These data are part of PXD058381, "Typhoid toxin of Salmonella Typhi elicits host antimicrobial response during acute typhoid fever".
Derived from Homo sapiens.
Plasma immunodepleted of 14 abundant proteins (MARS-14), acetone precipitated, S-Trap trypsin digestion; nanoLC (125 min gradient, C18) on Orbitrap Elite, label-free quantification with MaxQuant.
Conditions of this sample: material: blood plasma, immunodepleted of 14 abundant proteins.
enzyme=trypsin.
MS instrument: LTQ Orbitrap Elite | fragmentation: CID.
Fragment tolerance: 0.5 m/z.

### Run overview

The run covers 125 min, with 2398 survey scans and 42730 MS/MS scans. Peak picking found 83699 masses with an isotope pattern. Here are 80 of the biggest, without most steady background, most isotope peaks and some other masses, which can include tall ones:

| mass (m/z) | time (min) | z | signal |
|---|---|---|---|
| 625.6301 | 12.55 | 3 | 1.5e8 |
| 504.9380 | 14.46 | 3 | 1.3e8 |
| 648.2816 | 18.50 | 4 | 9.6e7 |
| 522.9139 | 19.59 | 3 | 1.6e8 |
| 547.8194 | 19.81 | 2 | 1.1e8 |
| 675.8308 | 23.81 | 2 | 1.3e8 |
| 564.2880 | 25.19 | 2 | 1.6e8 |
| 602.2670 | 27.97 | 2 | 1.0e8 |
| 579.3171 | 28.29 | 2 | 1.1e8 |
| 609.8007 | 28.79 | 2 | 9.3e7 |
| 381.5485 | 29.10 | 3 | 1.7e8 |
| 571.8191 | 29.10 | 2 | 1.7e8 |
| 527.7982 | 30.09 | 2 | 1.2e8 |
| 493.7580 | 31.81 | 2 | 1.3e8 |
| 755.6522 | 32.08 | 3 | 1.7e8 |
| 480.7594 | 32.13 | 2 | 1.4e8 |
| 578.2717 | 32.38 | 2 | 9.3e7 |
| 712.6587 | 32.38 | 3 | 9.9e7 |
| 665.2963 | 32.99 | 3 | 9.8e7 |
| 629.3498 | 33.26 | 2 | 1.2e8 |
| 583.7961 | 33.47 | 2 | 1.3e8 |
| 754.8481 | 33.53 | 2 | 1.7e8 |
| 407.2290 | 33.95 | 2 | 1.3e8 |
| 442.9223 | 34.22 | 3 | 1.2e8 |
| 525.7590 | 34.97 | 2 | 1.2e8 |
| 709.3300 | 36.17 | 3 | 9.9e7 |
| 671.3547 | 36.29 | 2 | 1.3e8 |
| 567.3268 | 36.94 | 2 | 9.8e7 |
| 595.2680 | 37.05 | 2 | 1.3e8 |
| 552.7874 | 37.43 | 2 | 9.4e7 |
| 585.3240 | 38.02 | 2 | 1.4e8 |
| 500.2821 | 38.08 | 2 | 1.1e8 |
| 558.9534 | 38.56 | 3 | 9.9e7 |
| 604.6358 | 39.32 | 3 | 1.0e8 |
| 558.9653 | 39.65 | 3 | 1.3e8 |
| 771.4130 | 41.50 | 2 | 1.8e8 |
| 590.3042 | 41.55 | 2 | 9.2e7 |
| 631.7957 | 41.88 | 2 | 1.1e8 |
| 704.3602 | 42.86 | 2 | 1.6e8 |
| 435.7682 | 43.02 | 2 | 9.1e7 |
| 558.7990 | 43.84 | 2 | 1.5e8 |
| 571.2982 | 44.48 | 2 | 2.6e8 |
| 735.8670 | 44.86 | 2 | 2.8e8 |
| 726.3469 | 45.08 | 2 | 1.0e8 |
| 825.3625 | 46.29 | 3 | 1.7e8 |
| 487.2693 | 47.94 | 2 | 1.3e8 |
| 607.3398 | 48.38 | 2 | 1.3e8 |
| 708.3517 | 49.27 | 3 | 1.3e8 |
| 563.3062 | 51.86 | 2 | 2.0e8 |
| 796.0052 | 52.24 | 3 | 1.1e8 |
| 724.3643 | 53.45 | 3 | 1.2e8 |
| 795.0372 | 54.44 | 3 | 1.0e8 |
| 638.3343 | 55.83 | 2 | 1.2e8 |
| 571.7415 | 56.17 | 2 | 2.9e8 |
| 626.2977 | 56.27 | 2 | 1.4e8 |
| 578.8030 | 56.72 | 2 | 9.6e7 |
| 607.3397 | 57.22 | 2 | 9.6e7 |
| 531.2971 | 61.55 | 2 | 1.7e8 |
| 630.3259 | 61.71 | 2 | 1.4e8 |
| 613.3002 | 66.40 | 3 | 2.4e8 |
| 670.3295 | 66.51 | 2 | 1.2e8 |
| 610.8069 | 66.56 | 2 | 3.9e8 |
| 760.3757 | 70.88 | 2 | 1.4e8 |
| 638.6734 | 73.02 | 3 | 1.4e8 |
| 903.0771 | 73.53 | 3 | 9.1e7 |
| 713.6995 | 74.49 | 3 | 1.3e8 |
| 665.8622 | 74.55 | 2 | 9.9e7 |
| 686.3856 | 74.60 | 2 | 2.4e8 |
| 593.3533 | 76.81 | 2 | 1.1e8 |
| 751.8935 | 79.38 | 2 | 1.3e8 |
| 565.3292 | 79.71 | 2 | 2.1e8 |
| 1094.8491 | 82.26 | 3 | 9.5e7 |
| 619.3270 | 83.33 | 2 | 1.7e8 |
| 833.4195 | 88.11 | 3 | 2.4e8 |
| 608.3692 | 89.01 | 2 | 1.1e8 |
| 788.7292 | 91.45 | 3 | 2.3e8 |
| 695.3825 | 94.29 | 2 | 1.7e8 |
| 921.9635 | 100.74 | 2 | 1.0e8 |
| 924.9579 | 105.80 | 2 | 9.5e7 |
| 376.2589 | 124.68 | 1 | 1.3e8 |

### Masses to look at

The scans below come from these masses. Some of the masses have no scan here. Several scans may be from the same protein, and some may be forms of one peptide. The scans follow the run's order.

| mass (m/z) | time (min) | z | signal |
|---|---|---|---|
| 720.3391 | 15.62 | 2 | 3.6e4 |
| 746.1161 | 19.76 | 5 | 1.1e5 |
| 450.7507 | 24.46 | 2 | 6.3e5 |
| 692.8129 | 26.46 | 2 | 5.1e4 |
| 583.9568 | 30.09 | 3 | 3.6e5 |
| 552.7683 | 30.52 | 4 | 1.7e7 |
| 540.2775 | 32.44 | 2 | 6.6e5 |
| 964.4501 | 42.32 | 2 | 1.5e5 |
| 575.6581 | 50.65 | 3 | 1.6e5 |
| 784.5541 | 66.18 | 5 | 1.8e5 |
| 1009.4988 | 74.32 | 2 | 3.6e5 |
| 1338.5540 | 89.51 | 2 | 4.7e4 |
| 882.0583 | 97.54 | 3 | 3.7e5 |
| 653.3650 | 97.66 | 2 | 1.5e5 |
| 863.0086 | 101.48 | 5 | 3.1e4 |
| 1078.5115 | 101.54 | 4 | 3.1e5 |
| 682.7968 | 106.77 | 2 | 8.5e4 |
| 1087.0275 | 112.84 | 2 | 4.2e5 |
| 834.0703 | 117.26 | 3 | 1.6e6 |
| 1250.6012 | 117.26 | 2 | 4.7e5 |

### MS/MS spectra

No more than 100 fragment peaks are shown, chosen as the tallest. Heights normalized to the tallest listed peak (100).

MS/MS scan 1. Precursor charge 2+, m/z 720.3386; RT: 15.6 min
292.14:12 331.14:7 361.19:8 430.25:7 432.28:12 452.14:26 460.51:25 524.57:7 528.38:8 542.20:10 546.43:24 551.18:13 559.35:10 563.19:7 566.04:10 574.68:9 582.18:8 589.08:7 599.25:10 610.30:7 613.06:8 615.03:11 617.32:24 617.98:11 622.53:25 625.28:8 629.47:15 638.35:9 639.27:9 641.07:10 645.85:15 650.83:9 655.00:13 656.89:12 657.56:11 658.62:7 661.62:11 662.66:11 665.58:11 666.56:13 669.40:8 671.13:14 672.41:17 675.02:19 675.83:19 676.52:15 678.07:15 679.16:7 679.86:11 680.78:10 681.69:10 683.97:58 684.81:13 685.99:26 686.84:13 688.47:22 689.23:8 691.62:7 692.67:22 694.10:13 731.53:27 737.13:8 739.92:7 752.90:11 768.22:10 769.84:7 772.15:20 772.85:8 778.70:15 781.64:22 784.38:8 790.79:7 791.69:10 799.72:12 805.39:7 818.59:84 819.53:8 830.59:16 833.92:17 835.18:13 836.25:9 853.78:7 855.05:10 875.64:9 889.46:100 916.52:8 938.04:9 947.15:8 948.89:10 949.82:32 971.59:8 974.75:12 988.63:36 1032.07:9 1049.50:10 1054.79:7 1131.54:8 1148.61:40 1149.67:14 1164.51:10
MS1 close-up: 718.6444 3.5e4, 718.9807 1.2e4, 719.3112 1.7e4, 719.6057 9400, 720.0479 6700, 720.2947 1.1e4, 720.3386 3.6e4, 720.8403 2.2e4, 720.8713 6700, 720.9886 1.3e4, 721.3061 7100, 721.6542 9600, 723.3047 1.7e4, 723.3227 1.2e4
Ion assignments:
m/z 889.46: y(9)+
m/z 818.59: y(8)+
m/z 1148.61: y(11)+
m/z 988.63: y(10)+
m/z 731.53: y(7)+
m/z 452.14: b(3)+
m/z 622.53: b(5)+
m/z 617.32: y(6)+
m/z 546.43: y(5)+
m/z 1149.67: y(11)+ 13C
m/z 551.18: b(4)+
m/z 292.14: b(2)+
m/z 432.28: y(4)+
m/z 1164.51: b(11)+
m/z 819.53: y(8)+ 13C
m/z 971.59: y(10)-NH3+
m/z 528.38: y(5)-H2O+
m/z 805.39: b(7)-H2O+
Best candidate: YQC[Carbamidomethyl]VASNANGVTR 99%
From: Hemicentin-2 (HMCN2, Q8NDA2)

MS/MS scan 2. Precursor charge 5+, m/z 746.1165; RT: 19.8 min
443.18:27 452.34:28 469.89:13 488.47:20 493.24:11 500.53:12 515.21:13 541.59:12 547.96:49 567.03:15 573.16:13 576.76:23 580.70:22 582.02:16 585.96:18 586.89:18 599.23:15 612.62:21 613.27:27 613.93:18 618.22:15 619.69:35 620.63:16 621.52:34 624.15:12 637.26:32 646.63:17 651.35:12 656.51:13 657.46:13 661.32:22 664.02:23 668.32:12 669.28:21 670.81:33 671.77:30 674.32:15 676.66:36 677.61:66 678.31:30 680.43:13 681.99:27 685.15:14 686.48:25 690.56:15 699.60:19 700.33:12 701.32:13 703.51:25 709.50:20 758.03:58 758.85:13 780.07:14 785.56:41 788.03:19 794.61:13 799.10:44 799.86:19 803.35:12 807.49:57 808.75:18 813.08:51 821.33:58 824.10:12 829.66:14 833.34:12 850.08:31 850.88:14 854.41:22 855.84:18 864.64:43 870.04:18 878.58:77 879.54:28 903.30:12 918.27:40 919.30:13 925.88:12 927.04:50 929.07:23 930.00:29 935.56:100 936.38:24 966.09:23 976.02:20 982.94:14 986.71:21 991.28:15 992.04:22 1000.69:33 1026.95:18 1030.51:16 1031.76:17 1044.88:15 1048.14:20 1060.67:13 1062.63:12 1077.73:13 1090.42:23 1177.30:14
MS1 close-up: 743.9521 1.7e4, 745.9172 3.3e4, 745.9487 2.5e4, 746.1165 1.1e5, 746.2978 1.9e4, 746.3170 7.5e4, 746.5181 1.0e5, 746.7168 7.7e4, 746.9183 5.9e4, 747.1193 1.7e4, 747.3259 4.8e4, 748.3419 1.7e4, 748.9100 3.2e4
Ion assignments:
m/z 935.56: y(16)++
m/z 878.58: y(15)++
m/z 821.33: y(13)++
m/z 758.03: b(12)++
m/z 807.49: b(13)++
m/z 864.64: b(14)++
m/z 676.66: b(17)+++ or y(11)++
m/z 619.69: b(15)+++
m/z 621.52: b(10)++
m/z 850.08: y(14)++
m/z 929.07: b(15)++
Best candidate: NC[Carbamidomethyl]ETHKDDQLIC[Carbamidomethyl]VNENGGC[Carbamidomethyl]EQYC[Carbamidomethyl]SDHTGTKR picked at isotope +1 80%
From: Coagulation factor VII (F7, P08709), if the peptide is right

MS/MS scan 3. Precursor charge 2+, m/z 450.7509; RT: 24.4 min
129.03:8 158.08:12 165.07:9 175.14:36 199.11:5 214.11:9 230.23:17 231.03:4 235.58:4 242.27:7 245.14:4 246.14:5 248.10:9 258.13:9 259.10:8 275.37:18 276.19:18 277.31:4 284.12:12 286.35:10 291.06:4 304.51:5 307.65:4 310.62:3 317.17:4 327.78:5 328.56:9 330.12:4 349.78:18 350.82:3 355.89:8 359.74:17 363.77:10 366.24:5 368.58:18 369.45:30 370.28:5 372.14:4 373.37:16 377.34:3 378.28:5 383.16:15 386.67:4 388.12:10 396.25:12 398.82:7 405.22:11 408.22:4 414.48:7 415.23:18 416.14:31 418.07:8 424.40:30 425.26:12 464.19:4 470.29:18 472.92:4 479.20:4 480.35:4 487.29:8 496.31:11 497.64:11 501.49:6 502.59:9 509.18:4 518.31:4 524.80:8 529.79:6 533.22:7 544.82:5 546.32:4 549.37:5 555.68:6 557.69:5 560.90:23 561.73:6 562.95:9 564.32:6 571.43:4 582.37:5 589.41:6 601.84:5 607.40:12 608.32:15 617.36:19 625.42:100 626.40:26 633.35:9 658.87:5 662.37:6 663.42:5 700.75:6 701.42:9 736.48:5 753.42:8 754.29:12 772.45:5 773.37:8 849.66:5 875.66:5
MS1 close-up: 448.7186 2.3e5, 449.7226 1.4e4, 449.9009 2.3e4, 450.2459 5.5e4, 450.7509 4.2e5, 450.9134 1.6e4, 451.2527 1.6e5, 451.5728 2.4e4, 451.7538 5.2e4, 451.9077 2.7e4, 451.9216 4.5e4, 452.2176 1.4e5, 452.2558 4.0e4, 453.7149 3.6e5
Ion assignments:
m/z 625.42: y(5)+
m/z 626.40: y(5)+ 13C
m/z 617.36: b(5)+
m/z 276.19: b(2)+
m/z 383.16: y(3)+
m/z 608.32: y(5)-NH3+
m/z 284.12: y(2)+
m/z 754.29: b(6)+
m/z 405.22: b(3)+
m/z 496.31: y(4)+
m/z 388.12: b(3)-NH3+
m/z 248.10: a(2)+
m/z 258.13: b(2)-H2O+
m/z 753.42: y(6)+
m/z 366.24: y(3)-NH3+
m/z 518.31: b(4)+
Best candidate: FQEIVHK 99%
From: Beta-Ala-His dipeptidase (CNDP1, Q96KN2)

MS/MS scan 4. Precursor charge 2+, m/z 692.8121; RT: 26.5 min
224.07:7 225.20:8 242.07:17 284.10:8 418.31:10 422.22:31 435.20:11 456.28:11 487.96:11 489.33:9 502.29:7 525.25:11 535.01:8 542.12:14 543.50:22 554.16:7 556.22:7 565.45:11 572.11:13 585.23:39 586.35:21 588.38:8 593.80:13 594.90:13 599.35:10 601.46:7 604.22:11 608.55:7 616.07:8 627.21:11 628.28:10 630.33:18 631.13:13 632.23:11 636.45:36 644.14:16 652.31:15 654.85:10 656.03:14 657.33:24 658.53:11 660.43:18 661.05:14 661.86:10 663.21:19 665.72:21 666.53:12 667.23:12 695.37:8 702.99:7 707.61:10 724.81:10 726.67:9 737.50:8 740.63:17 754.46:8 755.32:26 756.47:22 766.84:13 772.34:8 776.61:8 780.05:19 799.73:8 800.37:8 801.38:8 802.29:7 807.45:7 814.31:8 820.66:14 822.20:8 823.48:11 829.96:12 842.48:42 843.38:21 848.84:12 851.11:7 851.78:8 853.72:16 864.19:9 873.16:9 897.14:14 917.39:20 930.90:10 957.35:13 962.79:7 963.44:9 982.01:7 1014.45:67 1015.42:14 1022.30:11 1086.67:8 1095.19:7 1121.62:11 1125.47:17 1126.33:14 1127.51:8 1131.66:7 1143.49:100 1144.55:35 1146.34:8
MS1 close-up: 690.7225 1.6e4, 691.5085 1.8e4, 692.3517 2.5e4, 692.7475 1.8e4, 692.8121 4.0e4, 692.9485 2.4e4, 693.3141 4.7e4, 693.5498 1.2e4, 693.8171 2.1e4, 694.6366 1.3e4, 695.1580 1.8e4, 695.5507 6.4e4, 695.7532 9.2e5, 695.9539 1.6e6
Ion assignments:
m/z 1143.49: y(10)+
m/z 1014.45: y(9)+
m/z 842.48: y(7)+
m/z 585.23: y(4)+
m/z 636.45: y(11)++
m/z 1144.55: y(10)+ 13C
m/z 422.22: y(3)+
m/z 755.32: y(6)+
m/z 843.38: y(7)+ 13C
m/z 630.33: b(6)+
m/z 242.07: b(2)+
m/z 1125.47: y(10)-H2O+
m/z 1015.42: y(9)+ 13C
m/z 1126.33: y(10)-H2O+ 13C
m/z 957.35: y(8)+
m/z 525.25: b(5)-H2O+
m/z 963.44: b(9)+
m/z 800.37: b(8)+
m/z 737.50: y(6)-H2O+
m/z 225.20: b(2)-NH3+
m/z 224.07: b(2)-H2O+
Best candidate: IQEGDSGLYSC[Carbamidomethyl]R 99%
From: Hemicentin-2 (HMCN2, Q8NDA2)

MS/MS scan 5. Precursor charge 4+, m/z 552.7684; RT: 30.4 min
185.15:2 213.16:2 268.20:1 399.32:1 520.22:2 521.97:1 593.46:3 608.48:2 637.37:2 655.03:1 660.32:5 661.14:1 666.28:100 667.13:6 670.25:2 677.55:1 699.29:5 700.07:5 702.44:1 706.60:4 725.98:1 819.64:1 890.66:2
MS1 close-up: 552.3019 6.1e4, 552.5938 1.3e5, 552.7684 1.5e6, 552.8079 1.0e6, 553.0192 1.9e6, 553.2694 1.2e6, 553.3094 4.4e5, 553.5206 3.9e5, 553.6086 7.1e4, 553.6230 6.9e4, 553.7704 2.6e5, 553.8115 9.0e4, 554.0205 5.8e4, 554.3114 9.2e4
Ion assignments: no assignments
Best candidate: no confident match

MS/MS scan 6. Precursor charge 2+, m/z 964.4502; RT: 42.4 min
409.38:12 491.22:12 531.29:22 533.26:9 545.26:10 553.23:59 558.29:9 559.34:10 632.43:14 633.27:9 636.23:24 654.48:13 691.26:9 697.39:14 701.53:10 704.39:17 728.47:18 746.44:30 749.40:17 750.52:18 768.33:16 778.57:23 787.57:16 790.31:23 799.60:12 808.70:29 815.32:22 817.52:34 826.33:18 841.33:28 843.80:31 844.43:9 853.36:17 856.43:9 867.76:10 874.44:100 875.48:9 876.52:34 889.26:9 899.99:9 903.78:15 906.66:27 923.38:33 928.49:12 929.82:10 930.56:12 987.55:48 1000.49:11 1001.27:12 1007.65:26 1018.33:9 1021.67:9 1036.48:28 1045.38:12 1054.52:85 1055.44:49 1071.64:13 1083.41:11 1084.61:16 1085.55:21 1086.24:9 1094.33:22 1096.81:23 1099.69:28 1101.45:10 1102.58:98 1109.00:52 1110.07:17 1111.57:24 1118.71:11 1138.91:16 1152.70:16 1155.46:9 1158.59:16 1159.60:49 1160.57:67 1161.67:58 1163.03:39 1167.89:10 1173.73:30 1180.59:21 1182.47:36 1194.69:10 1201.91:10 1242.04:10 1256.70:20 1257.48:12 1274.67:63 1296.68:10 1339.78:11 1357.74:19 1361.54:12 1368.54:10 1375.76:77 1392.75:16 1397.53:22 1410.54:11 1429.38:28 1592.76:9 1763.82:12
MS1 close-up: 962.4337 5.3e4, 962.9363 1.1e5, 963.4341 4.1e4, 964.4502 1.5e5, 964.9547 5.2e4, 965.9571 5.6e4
Ion assignments:
m/z 874.44: y(9)+
m/z 1102.58: y(11)+
m/z 1054.52: b(11)+
m/z 1375.76: y(14)+
m/z 1274.67: y(13)+
m/z 553.23: b(6)+
m/z 1055.44: b(11)+ 13C
m/z 987.55: y(10)+
m/z 1182.47: b(13)+
m/z 817.52: y(8)+
m/z 923.38: b(10)-H2O+
m/z 843.80: y(17)++
m/z 746.44: y(7)+
m/z 1173.73: y(12)+
m/z 1036.48: b(11)-H2O+
m/z 1111.57: b(12)+
m/z 636.23: b(7)-H2O+
m/z 531.29: y(5)+
m/z 1085.55: y(11)-NH3+
m/z 1256.70: y(13)-H2O+
m/z 1357.74: y(14)-H2O+
m/z 826.33: b(9)+
m/z 1084.61: y(11)-H2O+
m/z 632.43: y(6)+
m/z 1763.82: b(19)-H2O+
m/z 1296.68: b(14)+
m/z 1592.76: b(17)-NH3+
m/z 875.48: y(9)+ 13C
m/z 856.43: y(9)-H2O+
Best candidate: D[Dehydrated]GSPDVTTADIGANTPDATK 40%; alternatively DGS[Dehydrated]PDVTTADIGANTPDATK 35%; alternatively DGSPD[Dehydrated]VTTADIGANTPDATK 10%
Too few site-determining ions to place the modification firmly.
From: N-acetylmuramoyl-L-alanine amidase (PGLYRP2, Q96PD5)

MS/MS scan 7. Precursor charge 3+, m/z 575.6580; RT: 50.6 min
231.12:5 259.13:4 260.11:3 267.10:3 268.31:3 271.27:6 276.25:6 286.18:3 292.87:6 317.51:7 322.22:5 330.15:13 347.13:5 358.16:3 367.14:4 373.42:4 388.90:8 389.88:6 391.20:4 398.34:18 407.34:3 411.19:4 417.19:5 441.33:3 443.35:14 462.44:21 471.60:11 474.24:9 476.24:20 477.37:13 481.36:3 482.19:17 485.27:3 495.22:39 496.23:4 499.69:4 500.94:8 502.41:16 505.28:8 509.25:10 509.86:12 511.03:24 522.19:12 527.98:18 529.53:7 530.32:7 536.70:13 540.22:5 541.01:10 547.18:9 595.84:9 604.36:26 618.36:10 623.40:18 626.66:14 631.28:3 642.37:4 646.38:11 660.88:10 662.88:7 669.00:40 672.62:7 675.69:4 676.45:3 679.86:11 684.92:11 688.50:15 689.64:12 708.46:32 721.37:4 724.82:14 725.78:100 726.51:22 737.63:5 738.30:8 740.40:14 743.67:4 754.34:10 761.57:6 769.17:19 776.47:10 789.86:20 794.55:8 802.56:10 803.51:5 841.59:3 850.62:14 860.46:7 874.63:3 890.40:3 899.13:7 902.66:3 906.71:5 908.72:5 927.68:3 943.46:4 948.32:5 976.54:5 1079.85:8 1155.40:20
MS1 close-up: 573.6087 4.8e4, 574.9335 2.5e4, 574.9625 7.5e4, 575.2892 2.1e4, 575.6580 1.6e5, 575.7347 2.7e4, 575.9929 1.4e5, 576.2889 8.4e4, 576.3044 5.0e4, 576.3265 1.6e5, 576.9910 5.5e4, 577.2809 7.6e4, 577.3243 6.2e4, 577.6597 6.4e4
Ion assignments:
m/z 725.78: y(12)++
m/z 669.00: y(11)++
m/z 604.36: y(10)++
m/z 462.44: b(7)++
m/z 789.86: b(13)++ or y(13)++
m/z 476.24: y(4)+
m/z 688.50: y(6)+
m/z 330.15: y(3)-NH3+
m/z 646.38: b(5)+
m/z 802.56: y(7)+
m/z 618.36: a(5)+
m/z 276.25: b(2)+
m/z 347.13: y(3)+
m/z 803.51: y(7)+ 13C
m/z 259.13: b(2)-NH3+
Best candidate: FKLEKNYNLVESLK 99%
From: Heparin cofactor 2 (SERPIND1, P05546)

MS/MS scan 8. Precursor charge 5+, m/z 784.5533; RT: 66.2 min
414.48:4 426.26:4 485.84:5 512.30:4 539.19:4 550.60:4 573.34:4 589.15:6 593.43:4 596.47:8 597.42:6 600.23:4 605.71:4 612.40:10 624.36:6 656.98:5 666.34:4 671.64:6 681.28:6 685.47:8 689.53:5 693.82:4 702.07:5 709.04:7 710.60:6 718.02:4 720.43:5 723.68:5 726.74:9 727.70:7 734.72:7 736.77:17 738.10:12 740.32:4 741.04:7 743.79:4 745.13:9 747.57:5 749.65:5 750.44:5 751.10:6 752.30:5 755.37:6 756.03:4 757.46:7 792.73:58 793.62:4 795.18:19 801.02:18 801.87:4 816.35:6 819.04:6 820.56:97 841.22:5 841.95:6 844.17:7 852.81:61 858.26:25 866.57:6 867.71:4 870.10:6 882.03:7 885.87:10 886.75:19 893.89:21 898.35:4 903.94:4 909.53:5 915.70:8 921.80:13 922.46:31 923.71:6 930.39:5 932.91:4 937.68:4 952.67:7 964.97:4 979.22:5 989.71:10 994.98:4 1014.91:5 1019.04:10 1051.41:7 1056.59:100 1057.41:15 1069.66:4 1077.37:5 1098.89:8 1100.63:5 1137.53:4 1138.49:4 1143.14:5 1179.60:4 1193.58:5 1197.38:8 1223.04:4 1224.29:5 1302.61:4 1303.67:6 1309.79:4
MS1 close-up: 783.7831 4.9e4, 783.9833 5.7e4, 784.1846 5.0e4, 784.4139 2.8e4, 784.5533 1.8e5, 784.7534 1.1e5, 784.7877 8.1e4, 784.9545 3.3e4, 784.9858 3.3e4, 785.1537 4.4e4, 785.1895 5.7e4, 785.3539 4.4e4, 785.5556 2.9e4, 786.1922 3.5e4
Ion assignments: no assignments
Best candidate: no peptide assigned

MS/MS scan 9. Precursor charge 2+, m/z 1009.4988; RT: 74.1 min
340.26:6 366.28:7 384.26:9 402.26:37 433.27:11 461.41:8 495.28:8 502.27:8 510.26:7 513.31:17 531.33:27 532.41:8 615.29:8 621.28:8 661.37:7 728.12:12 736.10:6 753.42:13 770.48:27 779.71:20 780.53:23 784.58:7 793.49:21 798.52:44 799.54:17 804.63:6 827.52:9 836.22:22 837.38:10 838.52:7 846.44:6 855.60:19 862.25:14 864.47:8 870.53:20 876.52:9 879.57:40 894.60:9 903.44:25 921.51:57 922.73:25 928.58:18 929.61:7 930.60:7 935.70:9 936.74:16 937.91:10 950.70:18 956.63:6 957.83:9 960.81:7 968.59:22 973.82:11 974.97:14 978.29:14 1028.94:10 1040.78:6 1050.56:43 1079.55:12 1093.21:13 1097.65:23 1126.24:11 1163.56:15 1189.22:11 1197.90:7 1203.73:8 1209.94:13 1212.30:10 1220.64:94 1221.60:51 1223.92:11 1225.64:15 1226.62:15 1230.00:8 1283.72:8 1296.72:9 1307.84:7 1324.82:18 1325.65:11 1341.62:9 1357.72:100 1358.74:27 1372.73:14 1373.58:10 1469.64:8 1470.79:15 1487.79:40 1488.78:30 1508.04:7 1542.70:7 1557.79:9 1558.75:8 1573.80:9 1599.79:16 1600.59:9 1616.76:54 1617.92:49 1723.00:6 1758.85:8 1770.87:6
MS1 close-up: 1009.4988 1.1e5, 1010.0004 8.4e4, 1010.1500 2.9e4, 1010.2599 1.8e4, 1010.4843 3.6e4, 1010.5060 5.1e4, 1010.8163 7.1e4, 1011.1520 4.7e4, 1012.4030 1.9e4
Ion assignments:
m/z 1357.72: y(13)+
m/z 1220.64: y(12)+
m/z 921.51: y(9)+
m/z 1616.76: b(15)+
m/z 1221.60: y(12)+ 13C
m/z 1617.92: b(15)+ 13C
m/z 798.52: b(7)+
m/z 1050.56: y(10)+
m/z 879.57: y(17)++
m/z 1487.79: b(14)+
m/z 402.26: y(4)+
m/z 1488.78: b(14)+ 13C
m/z 531.33: y(5)+
m/z 770.48: a(7)+
m/z 1358.74: y(13)+ 13C
m/z 780.53: b(7)-H2O+
m/z 1097.65: b(10)+
m/z 836.22: y(16)++
m/z 968.59: b(9)+
m/z 793.49: y(7)+
m/z 779.71: y(15)++
m/z 855.60: b(8)+
m/z 799.54: b(7)+ 13C
m/z 513.31: y(5)-H2O+
m/z 1163.56: y(11)+
m/z 1225.64: b(12)+
m/z 1470.79: y(14)+
m/z 1226.62: b(12)+ 13C
m/z 1372.73: b(13)+
m/z 1079.55: b(10)-H2O+
m/z 433.27: a(4)+
m/z 1373.58: b(13)+ 13C
m/z 827.52: a(8)+
m/z 1557.79: y(15)+
m/z 384.26: y(4)-H2O+
m/z 1558.75: y(15)+ 13C
m/z 864.47: y(8)+
m/z 532.41: y(5)+ 13C
m/z 1469.64: b(14)-H2O+
m/z 661.37: b(6)+
m/z 846.44: y(8)-H2O+
m/z 1770.87: b(17)+
m/z 736.10: y(14)++
Best candidate: YPSLSIHGIEGAFDEPGTK 99%
From: Beta-Ala-His dipeptidase (CNDP1, Q96KN2)

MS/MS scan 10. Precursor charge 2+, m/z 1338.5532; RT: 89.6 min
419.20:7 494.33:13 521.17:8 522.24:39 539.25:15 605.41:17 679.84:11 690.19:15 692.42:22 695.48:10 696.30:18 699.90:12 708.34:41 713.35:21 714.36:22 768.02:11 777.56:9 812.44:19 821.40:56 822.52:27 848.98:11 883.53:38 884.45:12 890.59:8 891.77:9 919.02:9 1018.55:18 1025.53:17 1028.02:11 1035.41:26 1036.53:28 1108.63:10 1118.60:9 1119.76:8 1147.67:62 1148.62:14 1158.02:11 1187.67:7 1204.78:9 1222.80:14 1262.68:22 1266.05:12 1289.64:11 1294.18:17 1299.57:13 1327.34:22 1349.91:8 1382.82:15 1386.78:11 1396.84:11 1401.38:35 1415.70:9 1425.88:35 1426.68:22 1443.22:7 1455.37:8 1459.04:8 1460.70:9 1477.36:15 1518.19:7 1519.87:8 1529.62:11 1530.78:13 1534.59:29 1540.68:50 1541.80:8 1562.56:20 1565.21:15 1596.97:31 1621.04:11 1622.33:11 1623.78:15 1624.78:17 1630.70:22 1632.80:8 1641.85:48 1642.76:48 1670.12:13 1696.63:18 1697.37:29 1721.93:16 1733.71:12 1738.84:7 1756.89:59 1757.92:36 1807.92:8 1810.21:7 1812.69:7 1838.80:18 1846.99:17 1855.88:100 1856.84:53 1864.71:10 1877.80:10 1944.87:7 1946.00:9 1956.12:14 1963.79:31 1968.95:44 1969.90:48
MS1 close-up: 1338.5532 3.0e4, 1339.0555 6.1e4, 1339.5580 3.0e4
Ion assignments:
m/z 1855.88: y(15)+
m/z 1147.67: y(9)+
m/z 1756.89: y(14)+
m/z 821.40: b(7)+
m/z 1856.84: y(15)+ 13C
m/z 1540.68: y(12)+
m/z 1969.90: y(16)+ 13C
m/z 1642.76: y(13)+ 13C
m/z 1641.85: y(13)+
m/z 1968.95: y(16)+
m/z 708.34: b(6)+
m/z 522.24: b(5)+
m/z 883.53: y(7)+
m/z 1757.92: y(14)+ 13C
m/z 1425.88: y(11)+
m/z 1963.79: b(17)+
m/z 822.52: b(7)+ 13C
m/z 1035.41: b(9)+
m/z 1262.68: y(10)+
m/z 1630.70: b(14)+
m/z 713.35: y(5)+
m/z 812.44: y(6)+
m/z 1018.55: b(9)-NH3+
m/z 1838.80: y(15)-NH3+
m/z 1624.78: y(13)-NH3+
m/z 1623.78: y(13)-H2O+
m/z 1148.62: y(9)+ 13C
m/z 494.33: a(5)+
m/z 884.45: y(7)+ 13C
m/z 1529.62: b(13)+
m/z 1108.63: a(10)+
m/z 1864.71: b(16)+
m/z 1118.60: b(10)-H2O+
m/z 1119.76: b(10)-H2O+ 13C
m/z 1541.80: y(12)+ 13C
m/z 1738.84: y(14)-H2O+
Best candidate: GN[Ammonia-loss]DDHWIVDTDYDTYAVQYSC[Carbamidomethyl]R 65%
From: Retinol-binding protein 4 (RBP4, P02753), if the peptide is right

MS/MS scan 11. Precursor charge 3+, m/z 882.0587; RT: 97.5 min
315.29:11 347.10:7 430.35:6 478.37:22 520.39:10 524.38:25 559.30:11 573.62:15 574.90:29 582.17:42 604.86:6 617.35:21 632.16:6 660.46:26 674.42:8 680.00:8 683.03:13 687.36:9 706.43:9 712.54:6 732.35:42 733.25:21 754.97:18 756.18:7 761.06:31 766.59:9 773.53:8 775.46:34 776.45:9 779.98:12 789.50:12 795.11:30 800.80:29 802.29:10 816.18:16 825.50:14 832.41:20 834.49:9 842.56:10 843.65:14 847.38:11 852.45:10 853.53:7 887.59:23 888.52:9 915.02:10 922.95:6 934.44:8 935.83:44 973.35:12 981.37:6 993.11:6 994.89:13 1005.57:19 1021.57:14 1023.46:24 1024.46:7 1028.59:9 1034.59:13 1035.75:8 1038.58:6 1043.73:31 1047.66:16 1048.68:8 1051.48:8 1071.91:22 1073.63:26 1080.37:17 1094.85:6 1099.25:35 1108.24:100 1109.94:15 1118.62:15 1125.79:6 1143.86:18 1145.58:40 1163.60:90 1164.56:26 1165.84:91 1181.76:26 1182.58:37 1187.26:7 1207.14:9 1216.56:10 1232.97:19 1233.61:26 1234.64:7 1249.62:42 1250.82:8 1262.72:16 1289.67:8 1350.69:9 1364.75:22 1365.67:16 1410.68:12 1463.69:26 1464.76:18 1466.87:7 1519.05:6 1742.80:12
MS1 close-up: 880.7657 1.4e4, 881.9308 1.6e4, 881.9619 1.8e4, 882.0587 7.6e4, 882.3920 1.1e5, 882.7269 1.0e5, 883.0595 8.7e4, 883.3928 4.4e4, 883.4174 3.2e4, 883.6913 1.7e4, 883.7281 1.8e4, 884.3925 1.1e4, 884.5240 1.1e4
Ion assignments:
m/z 1108.24: b(19)++
m/z 1165.84: b(20)++
m/z 935.83: b(16)++
m/z 732.35: b(12)++
m/z 1249.62: b(22)++
m/z 1099.25: b(19)-H2O++
m/z 775.46: y(7)+
m/z 1043.73: b(18)++
m/z 761.06: b(13)++
m/z 1233.61: b(10)+
m/z 1463.69: b(12)+
m/z 1181.76: y(11)+
m/z 660.46: y(6)+
m/z 1023.46: y(9)+
m/z 887.59: b(7)+
m/z 1364.75: b(11)+
m/z 1005.57: y(9)-H2O+
m/z 754.97: y(14)-H2O++
m/z 1464.76: b(12)+ 13C
m/z 1047.66: b(8)+
m/z 1262.72: y(12)-H2O+
m/z 1365.67: b(11)+ 13C
m/z 1118.62: b(9)+
m/z 683.03: b(11)++
m/z 1034.59: b(18)-H2O++
m/z 315.29: y(3)+
m/z 559.30: y(5)+
m/z 1216.56: b(10)-NH3+
m/z 776.45: y(7)+ 13C
m/z 888.52: b(7)+ 13C
m/z 706.43: y(13)++
m/z 1048.68: b(8)+ 13C
m/z 1234.64: b(10)+ 13C
m/z 1024.46: y(9)+ 13C
m/z 430.35: y(4)+
m/z 993.11: b(17)++
Best candidate: LLNNW[Dioxidation]DVC[Carbamidomethyl]ADMVGTFTDTEDPAK 75%
From: Retinol-binding protein 4 (RBP4, P02753), if the peptide is right

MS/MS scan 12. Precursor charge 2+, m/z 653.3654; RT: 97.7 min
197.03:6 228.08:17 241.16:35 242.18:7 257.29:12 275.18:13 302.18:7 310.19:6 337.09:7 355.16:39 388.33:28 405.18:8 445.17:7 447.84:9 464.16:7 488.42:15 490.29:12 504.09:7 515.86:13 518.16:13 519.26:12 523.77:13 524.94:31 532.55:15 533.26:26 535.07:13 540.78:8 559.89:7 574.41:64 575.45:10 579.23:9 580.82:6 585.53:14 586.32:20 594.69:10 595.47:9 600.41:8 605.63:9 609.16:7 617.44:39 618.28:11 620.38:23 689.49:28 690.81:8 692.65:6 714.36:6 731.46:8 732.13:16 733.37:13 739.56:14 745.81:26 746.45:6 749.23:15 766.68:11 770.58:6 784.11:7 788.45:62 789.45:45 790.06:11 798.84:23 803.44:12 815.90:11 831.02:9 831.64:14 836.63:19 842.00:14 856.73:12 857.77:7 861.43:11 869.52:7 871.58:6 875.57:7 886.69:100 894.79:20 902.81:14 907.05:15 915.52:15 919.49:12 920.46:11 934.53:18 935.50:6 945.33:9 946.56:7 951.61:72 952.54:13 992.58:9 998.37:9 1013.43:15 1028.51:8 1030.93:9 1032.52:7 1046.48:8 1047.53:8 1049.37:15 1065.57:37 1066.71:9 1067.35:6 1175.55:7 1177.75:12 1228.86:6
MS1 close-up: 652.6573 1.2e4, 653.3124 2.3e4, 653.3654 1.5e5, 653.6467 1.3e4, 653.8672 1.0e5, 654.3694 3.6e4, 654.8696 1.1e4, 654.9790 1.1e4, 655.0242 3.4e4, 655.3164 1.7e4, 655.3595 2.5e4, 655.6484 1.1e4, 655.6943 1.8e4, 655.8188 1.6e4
Ion assignments:
m/z 951.61: y(7)+
m/z 574.41: y(4)+
m/z 788.45: y(6)+
m/z 355.16: b(3)+
m/z 617.44: b(5)+
m/z 1065.57: y(8)+
m/z 241.16: b(2)+
m/z 689.49: y(5)+
m/z 388.33: y(3)+
m/z 533.26: y(8)++
m/z 934.53: y(7)-NH3+
m/z 1013.43: b(8)-H2O+
m/z 518.16: b(4)+
m/z 952.54: y(7)+ 13C
m/z 275.18: y(2)+
m/z 490.29: a(4)+
m/z 257.29: y(2)-H2O+
m/z 618.28: b(5)+ 13C
m/z 575.45: y(4)+ 13C
m/z 1066.71: y(8)+ 13C
m/z 600.41: b(5)-NH3+
m/z 714.36: b(6)-H2O+
m/z 935.50: y(7)-NH3+ 13C
m/z 770.58: y(6)-H2O+
Best candidate: [Formyl]-VLNYVDWIKK 90%
From: Complement C1r subcomponent (C1R, P00736)

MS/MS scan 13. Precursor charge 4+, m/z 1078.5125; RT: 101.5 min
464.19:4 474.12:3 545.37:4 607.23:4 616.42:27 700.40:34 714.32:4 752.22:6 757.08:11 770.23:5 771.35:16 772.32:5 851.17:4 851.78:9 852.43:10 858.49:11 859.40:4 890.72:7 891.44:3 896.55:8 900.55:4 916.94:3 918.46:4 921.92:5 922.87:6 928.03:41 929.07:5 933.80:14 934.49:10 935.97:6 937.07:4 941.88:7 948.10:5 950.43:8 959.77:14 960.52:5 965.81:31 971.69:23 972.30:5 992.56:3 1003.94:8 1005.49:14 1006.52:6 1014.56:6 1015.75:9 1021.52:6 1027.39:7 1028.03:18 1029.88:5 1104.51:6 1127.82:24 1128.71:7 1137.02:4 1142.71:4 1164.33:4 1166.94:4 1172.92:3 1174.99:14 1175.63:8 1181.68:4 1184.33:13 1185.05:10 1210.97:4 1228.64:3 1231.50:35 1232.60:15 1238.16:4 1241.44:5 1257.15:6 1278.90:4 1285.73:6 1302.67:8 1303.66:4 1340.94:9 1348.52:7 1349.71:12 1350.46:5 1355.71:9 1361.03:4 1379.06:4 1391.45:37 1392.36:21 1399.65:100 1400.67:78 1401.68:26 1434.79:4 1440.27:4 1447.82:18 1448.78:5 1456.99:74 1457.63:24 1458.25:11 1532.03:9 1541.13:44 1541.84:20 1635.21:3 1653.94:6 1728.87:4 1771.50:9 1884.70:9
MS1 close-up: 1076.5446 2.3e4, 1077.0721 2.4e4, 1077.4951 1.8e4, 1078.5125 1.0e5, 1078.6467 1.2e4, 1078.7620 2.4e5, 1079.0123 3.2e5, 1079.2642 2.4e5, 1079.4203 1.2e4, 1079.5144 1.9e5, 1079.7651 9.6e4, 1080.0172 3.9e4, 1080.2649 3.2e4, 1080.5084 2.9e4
Ion assignments:
m/z 1399.65: y(13)+
m/z 1400.67: y(13)+ 13C
m/z 1456.99: b(26)++
m/z 1541.13: b(28)++
m/z 1391.45: b(25)-H2O++
m/z 1231.50: y(11)+
m/z 700.40: y(13)++
m/z 616.42: y(11)++
m/z 1127.82: b(20)++
m/z 971.69: b(26)+++
m/z 1447.82: b(26)-H2O++
m/z 771.35: y(7)+
m/z 1232.60: y(11)+ 13C
m/z 1005.49: y(9)+
m/z 933.80: b(25)+++
m/z 1174.99: b(21)-H2O++ or b(32)-H2O+++
m/z 1184.33: b(21)++
m/z 1349.71: b(24)++
m/z 858.49: y(8)+
m/z 757.08: y(14)++
m/z 851.78: b(15)++
m/z 1340.94: y(25)++ or b(24)-H2O++
m/z 1355.71: b(11)-NH3+
m/z 1302.67: y(12)+
m/z 1003.94: b(27)+++
m/z 1653.94: b(30)++
m/z 1006.52: y(9)+ 13C
m/z 772.32: y(7)+ 13C
m/z 1142.71: y(21)++
m/z 464.19: b(7)++
m/z 1303.66: y(12)+ 13C
m/z 859.40: y(8)+ 13C
m/z 545.37: y(5)+
m/z 1635.21: y(31)++
Best candidate: YRLHDNQN[Deamidated]GWSGDSAPVELILSDETLPAPEFSPEPESGR 90%
From: Alpha-1B-glycoprotein (A1BG, P04217)

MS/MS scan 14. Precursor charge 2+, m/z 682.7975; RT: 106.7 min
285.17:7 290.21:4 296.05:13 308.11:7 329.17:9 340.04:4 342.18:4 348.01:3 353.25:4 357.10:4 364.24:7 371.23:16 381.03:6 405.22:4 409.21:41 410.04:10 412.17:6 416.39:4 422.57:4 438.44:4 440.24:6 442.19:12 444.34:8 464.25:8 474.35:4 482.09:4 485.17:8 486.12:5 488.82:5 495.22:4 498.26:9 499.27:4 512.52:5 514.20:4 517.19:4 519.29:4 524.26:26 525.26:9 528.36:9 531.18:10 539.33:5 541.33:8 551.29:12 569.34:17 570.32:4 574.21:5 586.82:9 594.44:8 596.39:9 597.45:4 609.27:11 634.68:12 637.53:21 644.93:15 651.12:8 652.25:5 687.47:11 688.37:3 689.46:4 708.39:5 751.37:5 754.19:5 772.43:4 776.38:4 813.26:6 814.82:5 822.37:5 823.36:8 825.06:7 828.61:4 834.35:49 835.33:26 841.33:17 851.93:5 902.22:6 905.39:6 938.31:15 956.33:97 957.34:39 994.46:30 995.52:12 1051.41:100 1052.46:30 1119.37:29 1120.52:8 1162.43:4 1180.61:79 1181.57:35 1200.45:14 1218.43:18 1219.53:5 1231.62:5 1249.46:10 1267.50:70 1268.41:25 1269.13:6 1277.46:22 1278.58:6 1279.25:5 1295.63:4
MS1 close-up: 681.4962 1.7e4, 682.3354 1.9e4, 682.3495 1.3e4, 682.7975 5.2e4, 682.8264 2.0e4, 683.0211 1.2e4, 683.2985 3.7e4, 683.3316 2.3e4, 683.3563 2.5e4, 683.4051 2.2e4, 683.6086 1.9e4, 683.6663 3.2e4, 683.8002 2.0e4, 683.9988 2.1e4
Ion assignments:
m/z 1051.41: y(8)+
m/z 956.33: b(8)+
m/z 1180.61: y(9)+
m/z 1267.50: y(10)+
m/z 834.35: y(6)+
m/z 409.21: y(3)+
m/z 957.34: b(8)+ 13C
m/z 1181.57: y(9)+ 13C
m/z 994.46: y(7)+
m/z 1052.46: y(8)+ 13C
m/z 1119.37: b(9)+
m/z 524.26: y(4)+
m/z 835.33: y(6)+ 13C
m/z 1268.41: y(10)+ 13C
m/z 1218.43: b(10)+
m/z 841.33: b(7)+
m/z 371.23: b(4)+
m/z 938.31: b(8)-H2O+
m/z 1200.45: b(10)-H2O+
m/z 296.05: b(3)-H2O+
m/z 995.52: y(7)+ 13C
m/z 531.18: b(5)+
m/z 410.04: y(3)+ 13C
m/z 1249.46: y(10)-H2O+
m/z 525.26: y(4)+ 13C
m/z 823.36: b(7)-H2O+
m/z 1120.52: b(9)+ 13C
m/z 813.26: a(7)+
m/z 1219.53: b(10)+ 13C
m/z 1162.43: y(9)-H2O+
Best candidate: PSEGC[Carbamidomethyl]FYDYVK 99%
From: Complement C1r subcomponent (C1R, P00736)

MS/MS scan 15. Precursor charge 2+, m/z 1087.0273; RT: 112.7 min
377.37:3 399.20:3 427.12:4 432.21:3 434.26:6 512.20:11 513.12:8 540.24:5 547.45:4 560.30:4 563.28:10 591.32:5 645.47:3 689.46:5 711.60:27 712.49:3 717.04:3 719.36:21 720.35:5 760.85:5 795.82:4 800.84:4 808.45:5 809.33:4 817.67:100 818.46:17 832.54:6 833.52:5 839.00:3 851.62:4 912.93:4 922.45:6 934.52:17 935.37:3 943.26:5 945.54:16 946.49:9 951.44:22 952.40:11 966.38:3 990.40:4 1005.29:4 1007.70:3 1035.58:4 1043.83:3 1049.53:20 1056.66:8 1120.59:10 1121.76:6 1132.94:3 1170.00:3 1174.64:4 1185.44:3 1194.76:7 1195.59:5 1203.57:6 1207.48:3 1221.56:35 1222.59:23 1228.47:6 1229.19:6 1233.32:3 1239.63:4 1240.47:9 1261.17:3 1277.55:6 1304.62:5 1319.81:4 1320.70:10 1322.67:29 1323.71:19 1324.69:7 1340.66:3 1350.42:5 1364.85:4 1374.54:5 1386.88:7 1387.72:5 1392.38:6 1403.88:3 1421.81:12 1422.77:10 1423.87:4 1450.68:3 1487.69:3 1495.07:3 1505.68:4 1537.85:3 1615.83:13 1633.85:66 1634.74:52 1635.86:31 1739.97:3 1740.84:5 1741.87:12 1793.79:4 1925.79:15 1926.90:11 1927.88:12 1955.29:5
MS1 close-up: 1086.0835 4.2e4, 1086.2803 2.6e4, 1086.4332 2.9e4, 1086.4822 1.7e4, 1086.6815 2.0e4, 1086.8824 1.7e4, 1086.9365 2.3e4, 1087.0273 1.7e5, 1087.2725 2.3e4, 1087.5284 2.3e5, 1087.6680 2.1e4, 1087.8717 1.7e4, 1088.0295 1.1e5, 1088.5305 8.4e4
Ion assignments:
m/z 817.67: y(14)++
m/z 1633.85: y(14)+
m/z 1634.74: y(14)+ 13C
m/z 1221.56: y(10)+
m/z 1322.67: y(11)+
m/z 711.60: y(12)++
m/z 1222.59: y(10)+ 13C
m/z 951.44: y(17)++
m/z 719.36: y(6)+
m/z 1323.71: y(11)+ 13C
m/z 934.52: b(9)-H2O+
m/z 945.54: y(8)+
m/z 1925.79: b(17)+
m/z 1615.83: y(14)-H2O+
m/z 1421.81: y(12)+
m/z 512.20: a(5)+
m/z 1926.90: b(17)+ 13C
m/z 563.28: y(5)+
m/z 1422.77: y(12)+ 13C
m/z 946.49: y(8)+ 13C
m/z 1056.66: y(9)-H2O+
m/z 1228.47: b(11)+
m/z 832.54: y(7)+
m/z 434.26: y(4)+
m/z 1203.57: y(10)-H2O+
m/z 922.45: y(16)++
m/z 720.35: y(6)+ 13C
m/z 1304.62: y(11)-H2O+
m/z 540.24: b(5)+
m/z 427.12: b(4)+
m/z 399.20: a(4)+
m/z 935.37: b(9)-H2O+ 13C
m/z 1739.97: b(15)+
Best candidate: C[Pyro-carbamidomethyl]EGPIPDVTFELLREGETK 65%
From: Alpha-1B-glycoprotein (A1BG, P04217), if the peptide is right

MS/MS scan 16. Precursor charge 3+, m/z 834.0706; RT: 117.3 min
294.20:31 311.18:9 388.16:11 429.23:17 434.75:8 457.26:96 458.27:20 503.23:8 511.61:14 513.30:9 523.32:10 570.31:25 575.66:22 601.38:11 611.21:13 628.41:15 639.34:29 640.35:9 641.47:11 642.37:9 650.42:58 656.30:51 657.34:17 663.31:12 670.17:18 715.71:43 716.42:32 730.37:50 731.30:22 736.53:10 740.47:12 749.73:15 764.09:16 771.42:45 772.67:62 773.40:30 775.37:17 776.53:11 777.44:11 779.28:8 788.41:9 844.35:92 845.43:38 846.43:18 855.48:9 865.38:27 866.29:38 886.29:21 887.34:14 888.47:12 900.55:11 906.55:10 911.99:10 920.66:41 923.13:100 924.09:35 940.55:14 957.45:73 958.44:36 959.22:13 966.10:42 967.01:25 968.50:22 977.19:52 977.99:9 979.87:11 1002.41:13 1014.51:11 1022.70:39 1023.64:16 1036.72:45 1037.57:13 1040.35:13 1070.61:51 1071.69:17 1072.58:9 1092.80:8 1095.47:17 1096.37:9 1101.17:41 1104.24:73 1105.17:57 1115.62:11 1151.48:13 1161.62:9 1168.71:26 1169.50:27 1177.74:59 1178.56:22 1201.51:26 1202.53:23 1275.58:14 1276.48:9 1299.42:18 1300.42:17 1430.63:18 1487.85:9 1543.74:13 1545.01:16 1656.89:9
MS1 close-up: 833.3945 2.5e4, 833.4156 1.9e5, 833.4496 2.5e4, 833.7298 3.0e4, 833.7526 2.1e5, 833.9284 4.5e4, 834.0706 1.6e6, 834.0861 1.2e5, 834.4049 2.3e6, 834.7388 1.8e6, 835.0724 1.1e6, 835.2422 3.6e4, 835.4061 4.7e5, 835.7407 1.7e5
Ion assignments:
m/z 923.13: y(15)++
m/z 457.26: y(3)+
m/z 844.35: y(6)+
m/z 957.45: y(7)+
m/z 1104.24: b(19)++
m/z 772.67: b(14)++
m/z 1177.74: b(20)++
m/z 650.42: b(12)++
m/z 656.30: b(6)+
m/z 1070.61: y(8)+
m/z 730.37: y(5)+
m/z 771.42: b(7)+
m/z 1036.72: y(17)++
m/z 715.71: b(13)++
m/z 966.10: b(17)++
m/z 1101.17: y(18)++
m/z 1022.70: b(18)++
m/z 845.43: y(6)+ 13C
m/z 958.44: y(7)+ 13C
m/z 294.20: y(2)+
m/z 639.34: b(6)-NH3+
m/z 865.38: y(14)++
m/z 1168.71: b(20)-H2O++ or b(11)+
m/z 1201.51: y(9)+
m/z 570.31: y(4)+
m/z 1202.53: y(9)+ 13C
m/z 731.30: y(5)+ 13C
m/z 458.27: y(3)+ 13C
m/z 1430.63: b(13)+
m/z 657.34: b(6)+ 13C
m/z 429.23: b(4)+
m/z 1071.69: y(8)+ 13C
m/z 1543.74: b(14)+
m/z 641.47: b(12)-H2O++
m/z 601.38: y(9)++
m/z 640.35: b(6)-NH3+ 13C
m/z 1656.89: b(15)+
Best candidate: DALENIDPATQMMILNC[Carbamidomethyl]IYFK 99%
From: Heparin cofactor 2 (SERPIND1, P05546)

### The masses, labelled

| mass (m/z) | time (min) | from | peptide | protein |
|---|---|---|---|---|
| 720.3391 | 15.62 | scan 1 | YQC[Carbamidomethyl]VASNANGVTR | HMCN2 |
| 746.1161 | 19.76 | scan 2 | NC[Carbamidomethyl]ETHKDDQLIC[Carbamidomethyl]VNENGGC[Carbamidomethyl]EQYC[Carbamidomethyl]SDHTGTKR picked at isotope +1 (uncertain) | F7, if the peptide is right |
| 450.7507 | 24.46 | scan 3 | FQEIVHK | CNDP1 |
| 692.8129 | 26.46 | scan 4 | IQEGDSGLYSC[Carbamidomethyl]R | HMCN2 |
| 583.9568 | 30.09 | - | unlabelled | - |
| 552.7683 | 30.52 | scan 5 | unlabelled | - |
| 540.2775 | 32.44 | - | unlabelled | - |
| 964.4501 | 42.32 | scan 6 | D[Dehydrated]GSPDVTTADIGANTPDATK (site uncertain) | PGLYRP2 |
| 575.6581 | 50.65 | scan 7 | FKLEKNYNLVESLK | SERPIND1 |
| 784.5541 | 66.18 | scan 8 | unlabelled | - |
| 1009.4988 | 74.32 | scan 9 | YPSLSIHGIEGAFDEPGTK | CNDP1 |
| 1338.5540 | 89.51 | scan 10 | GN[Ammonia-loss]DDHWIVDTDYDTYAVQYSC[Carbamidomethyl]R (uncertain) | RBP4, if the peptide is right |
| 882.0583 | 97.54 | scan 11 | LLNNW[Dioxidation]DVC[Carbamidomethyl]ADMVGTFTDTEDPAK (uncertain) | RBP4, if the peptide is right |
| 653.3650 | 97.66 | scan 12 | [Formyl]-VLNYVDWIKK | C1R |
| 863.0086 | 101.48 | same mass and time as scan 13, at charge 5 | YRLHDNQN[Deamidated]GWSGDSAPVELILSDETLPAPEFSPEPESGR | A1BG |
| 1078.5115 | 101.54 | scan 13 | YRLHDNQN[Deamidated]GWSGDSAPVELILSDETLPAPEFSPEPESGR | A1BG |
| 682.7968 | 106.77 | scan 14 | PSEGC[Carbamidomethyl]FYDYVK | C1R |
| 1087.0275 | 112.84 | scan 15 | C[Pyro-carbamidomethyl]EGPIPDVTFELLREGETK (uncertain) | A1BG, if the peptide is right |
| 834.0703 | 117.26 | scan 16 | DALENIDPATQMMILNC[Carbamidomethyl]IYFK | SERPIND1 |
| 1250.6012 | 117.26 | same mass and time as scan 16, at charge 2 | DALENIDPATQMMILNC[Carbamidomethyl]IYFK | SERPIND1 |

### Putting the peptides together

- Scans 1 and 4: 2 peptides of Hemicentin-2 (HMCN2, Q8NDA2). These scans cover residues 585-597 and 1406-1417 of its 5079 residues.
- Scans 3 and 9: 2 peptides of Beta-Ala-His dipeptidase (CNDP1, Q96KN2). These scans cover residues 344-362 and 457-463 of its 507 residues.
- Scans 7 and 16: 2 peptides of Heparin cofactor 2 (SERPIND1, P05546). These scans cover residues 276-296 and 397-410 of its 499 residues.
- Scans 12 and 14: 2 peptides of Complement C1r subcomponent (C1R, P00736). These scans cover residues 67-77 and 690-699 of its 705 residues.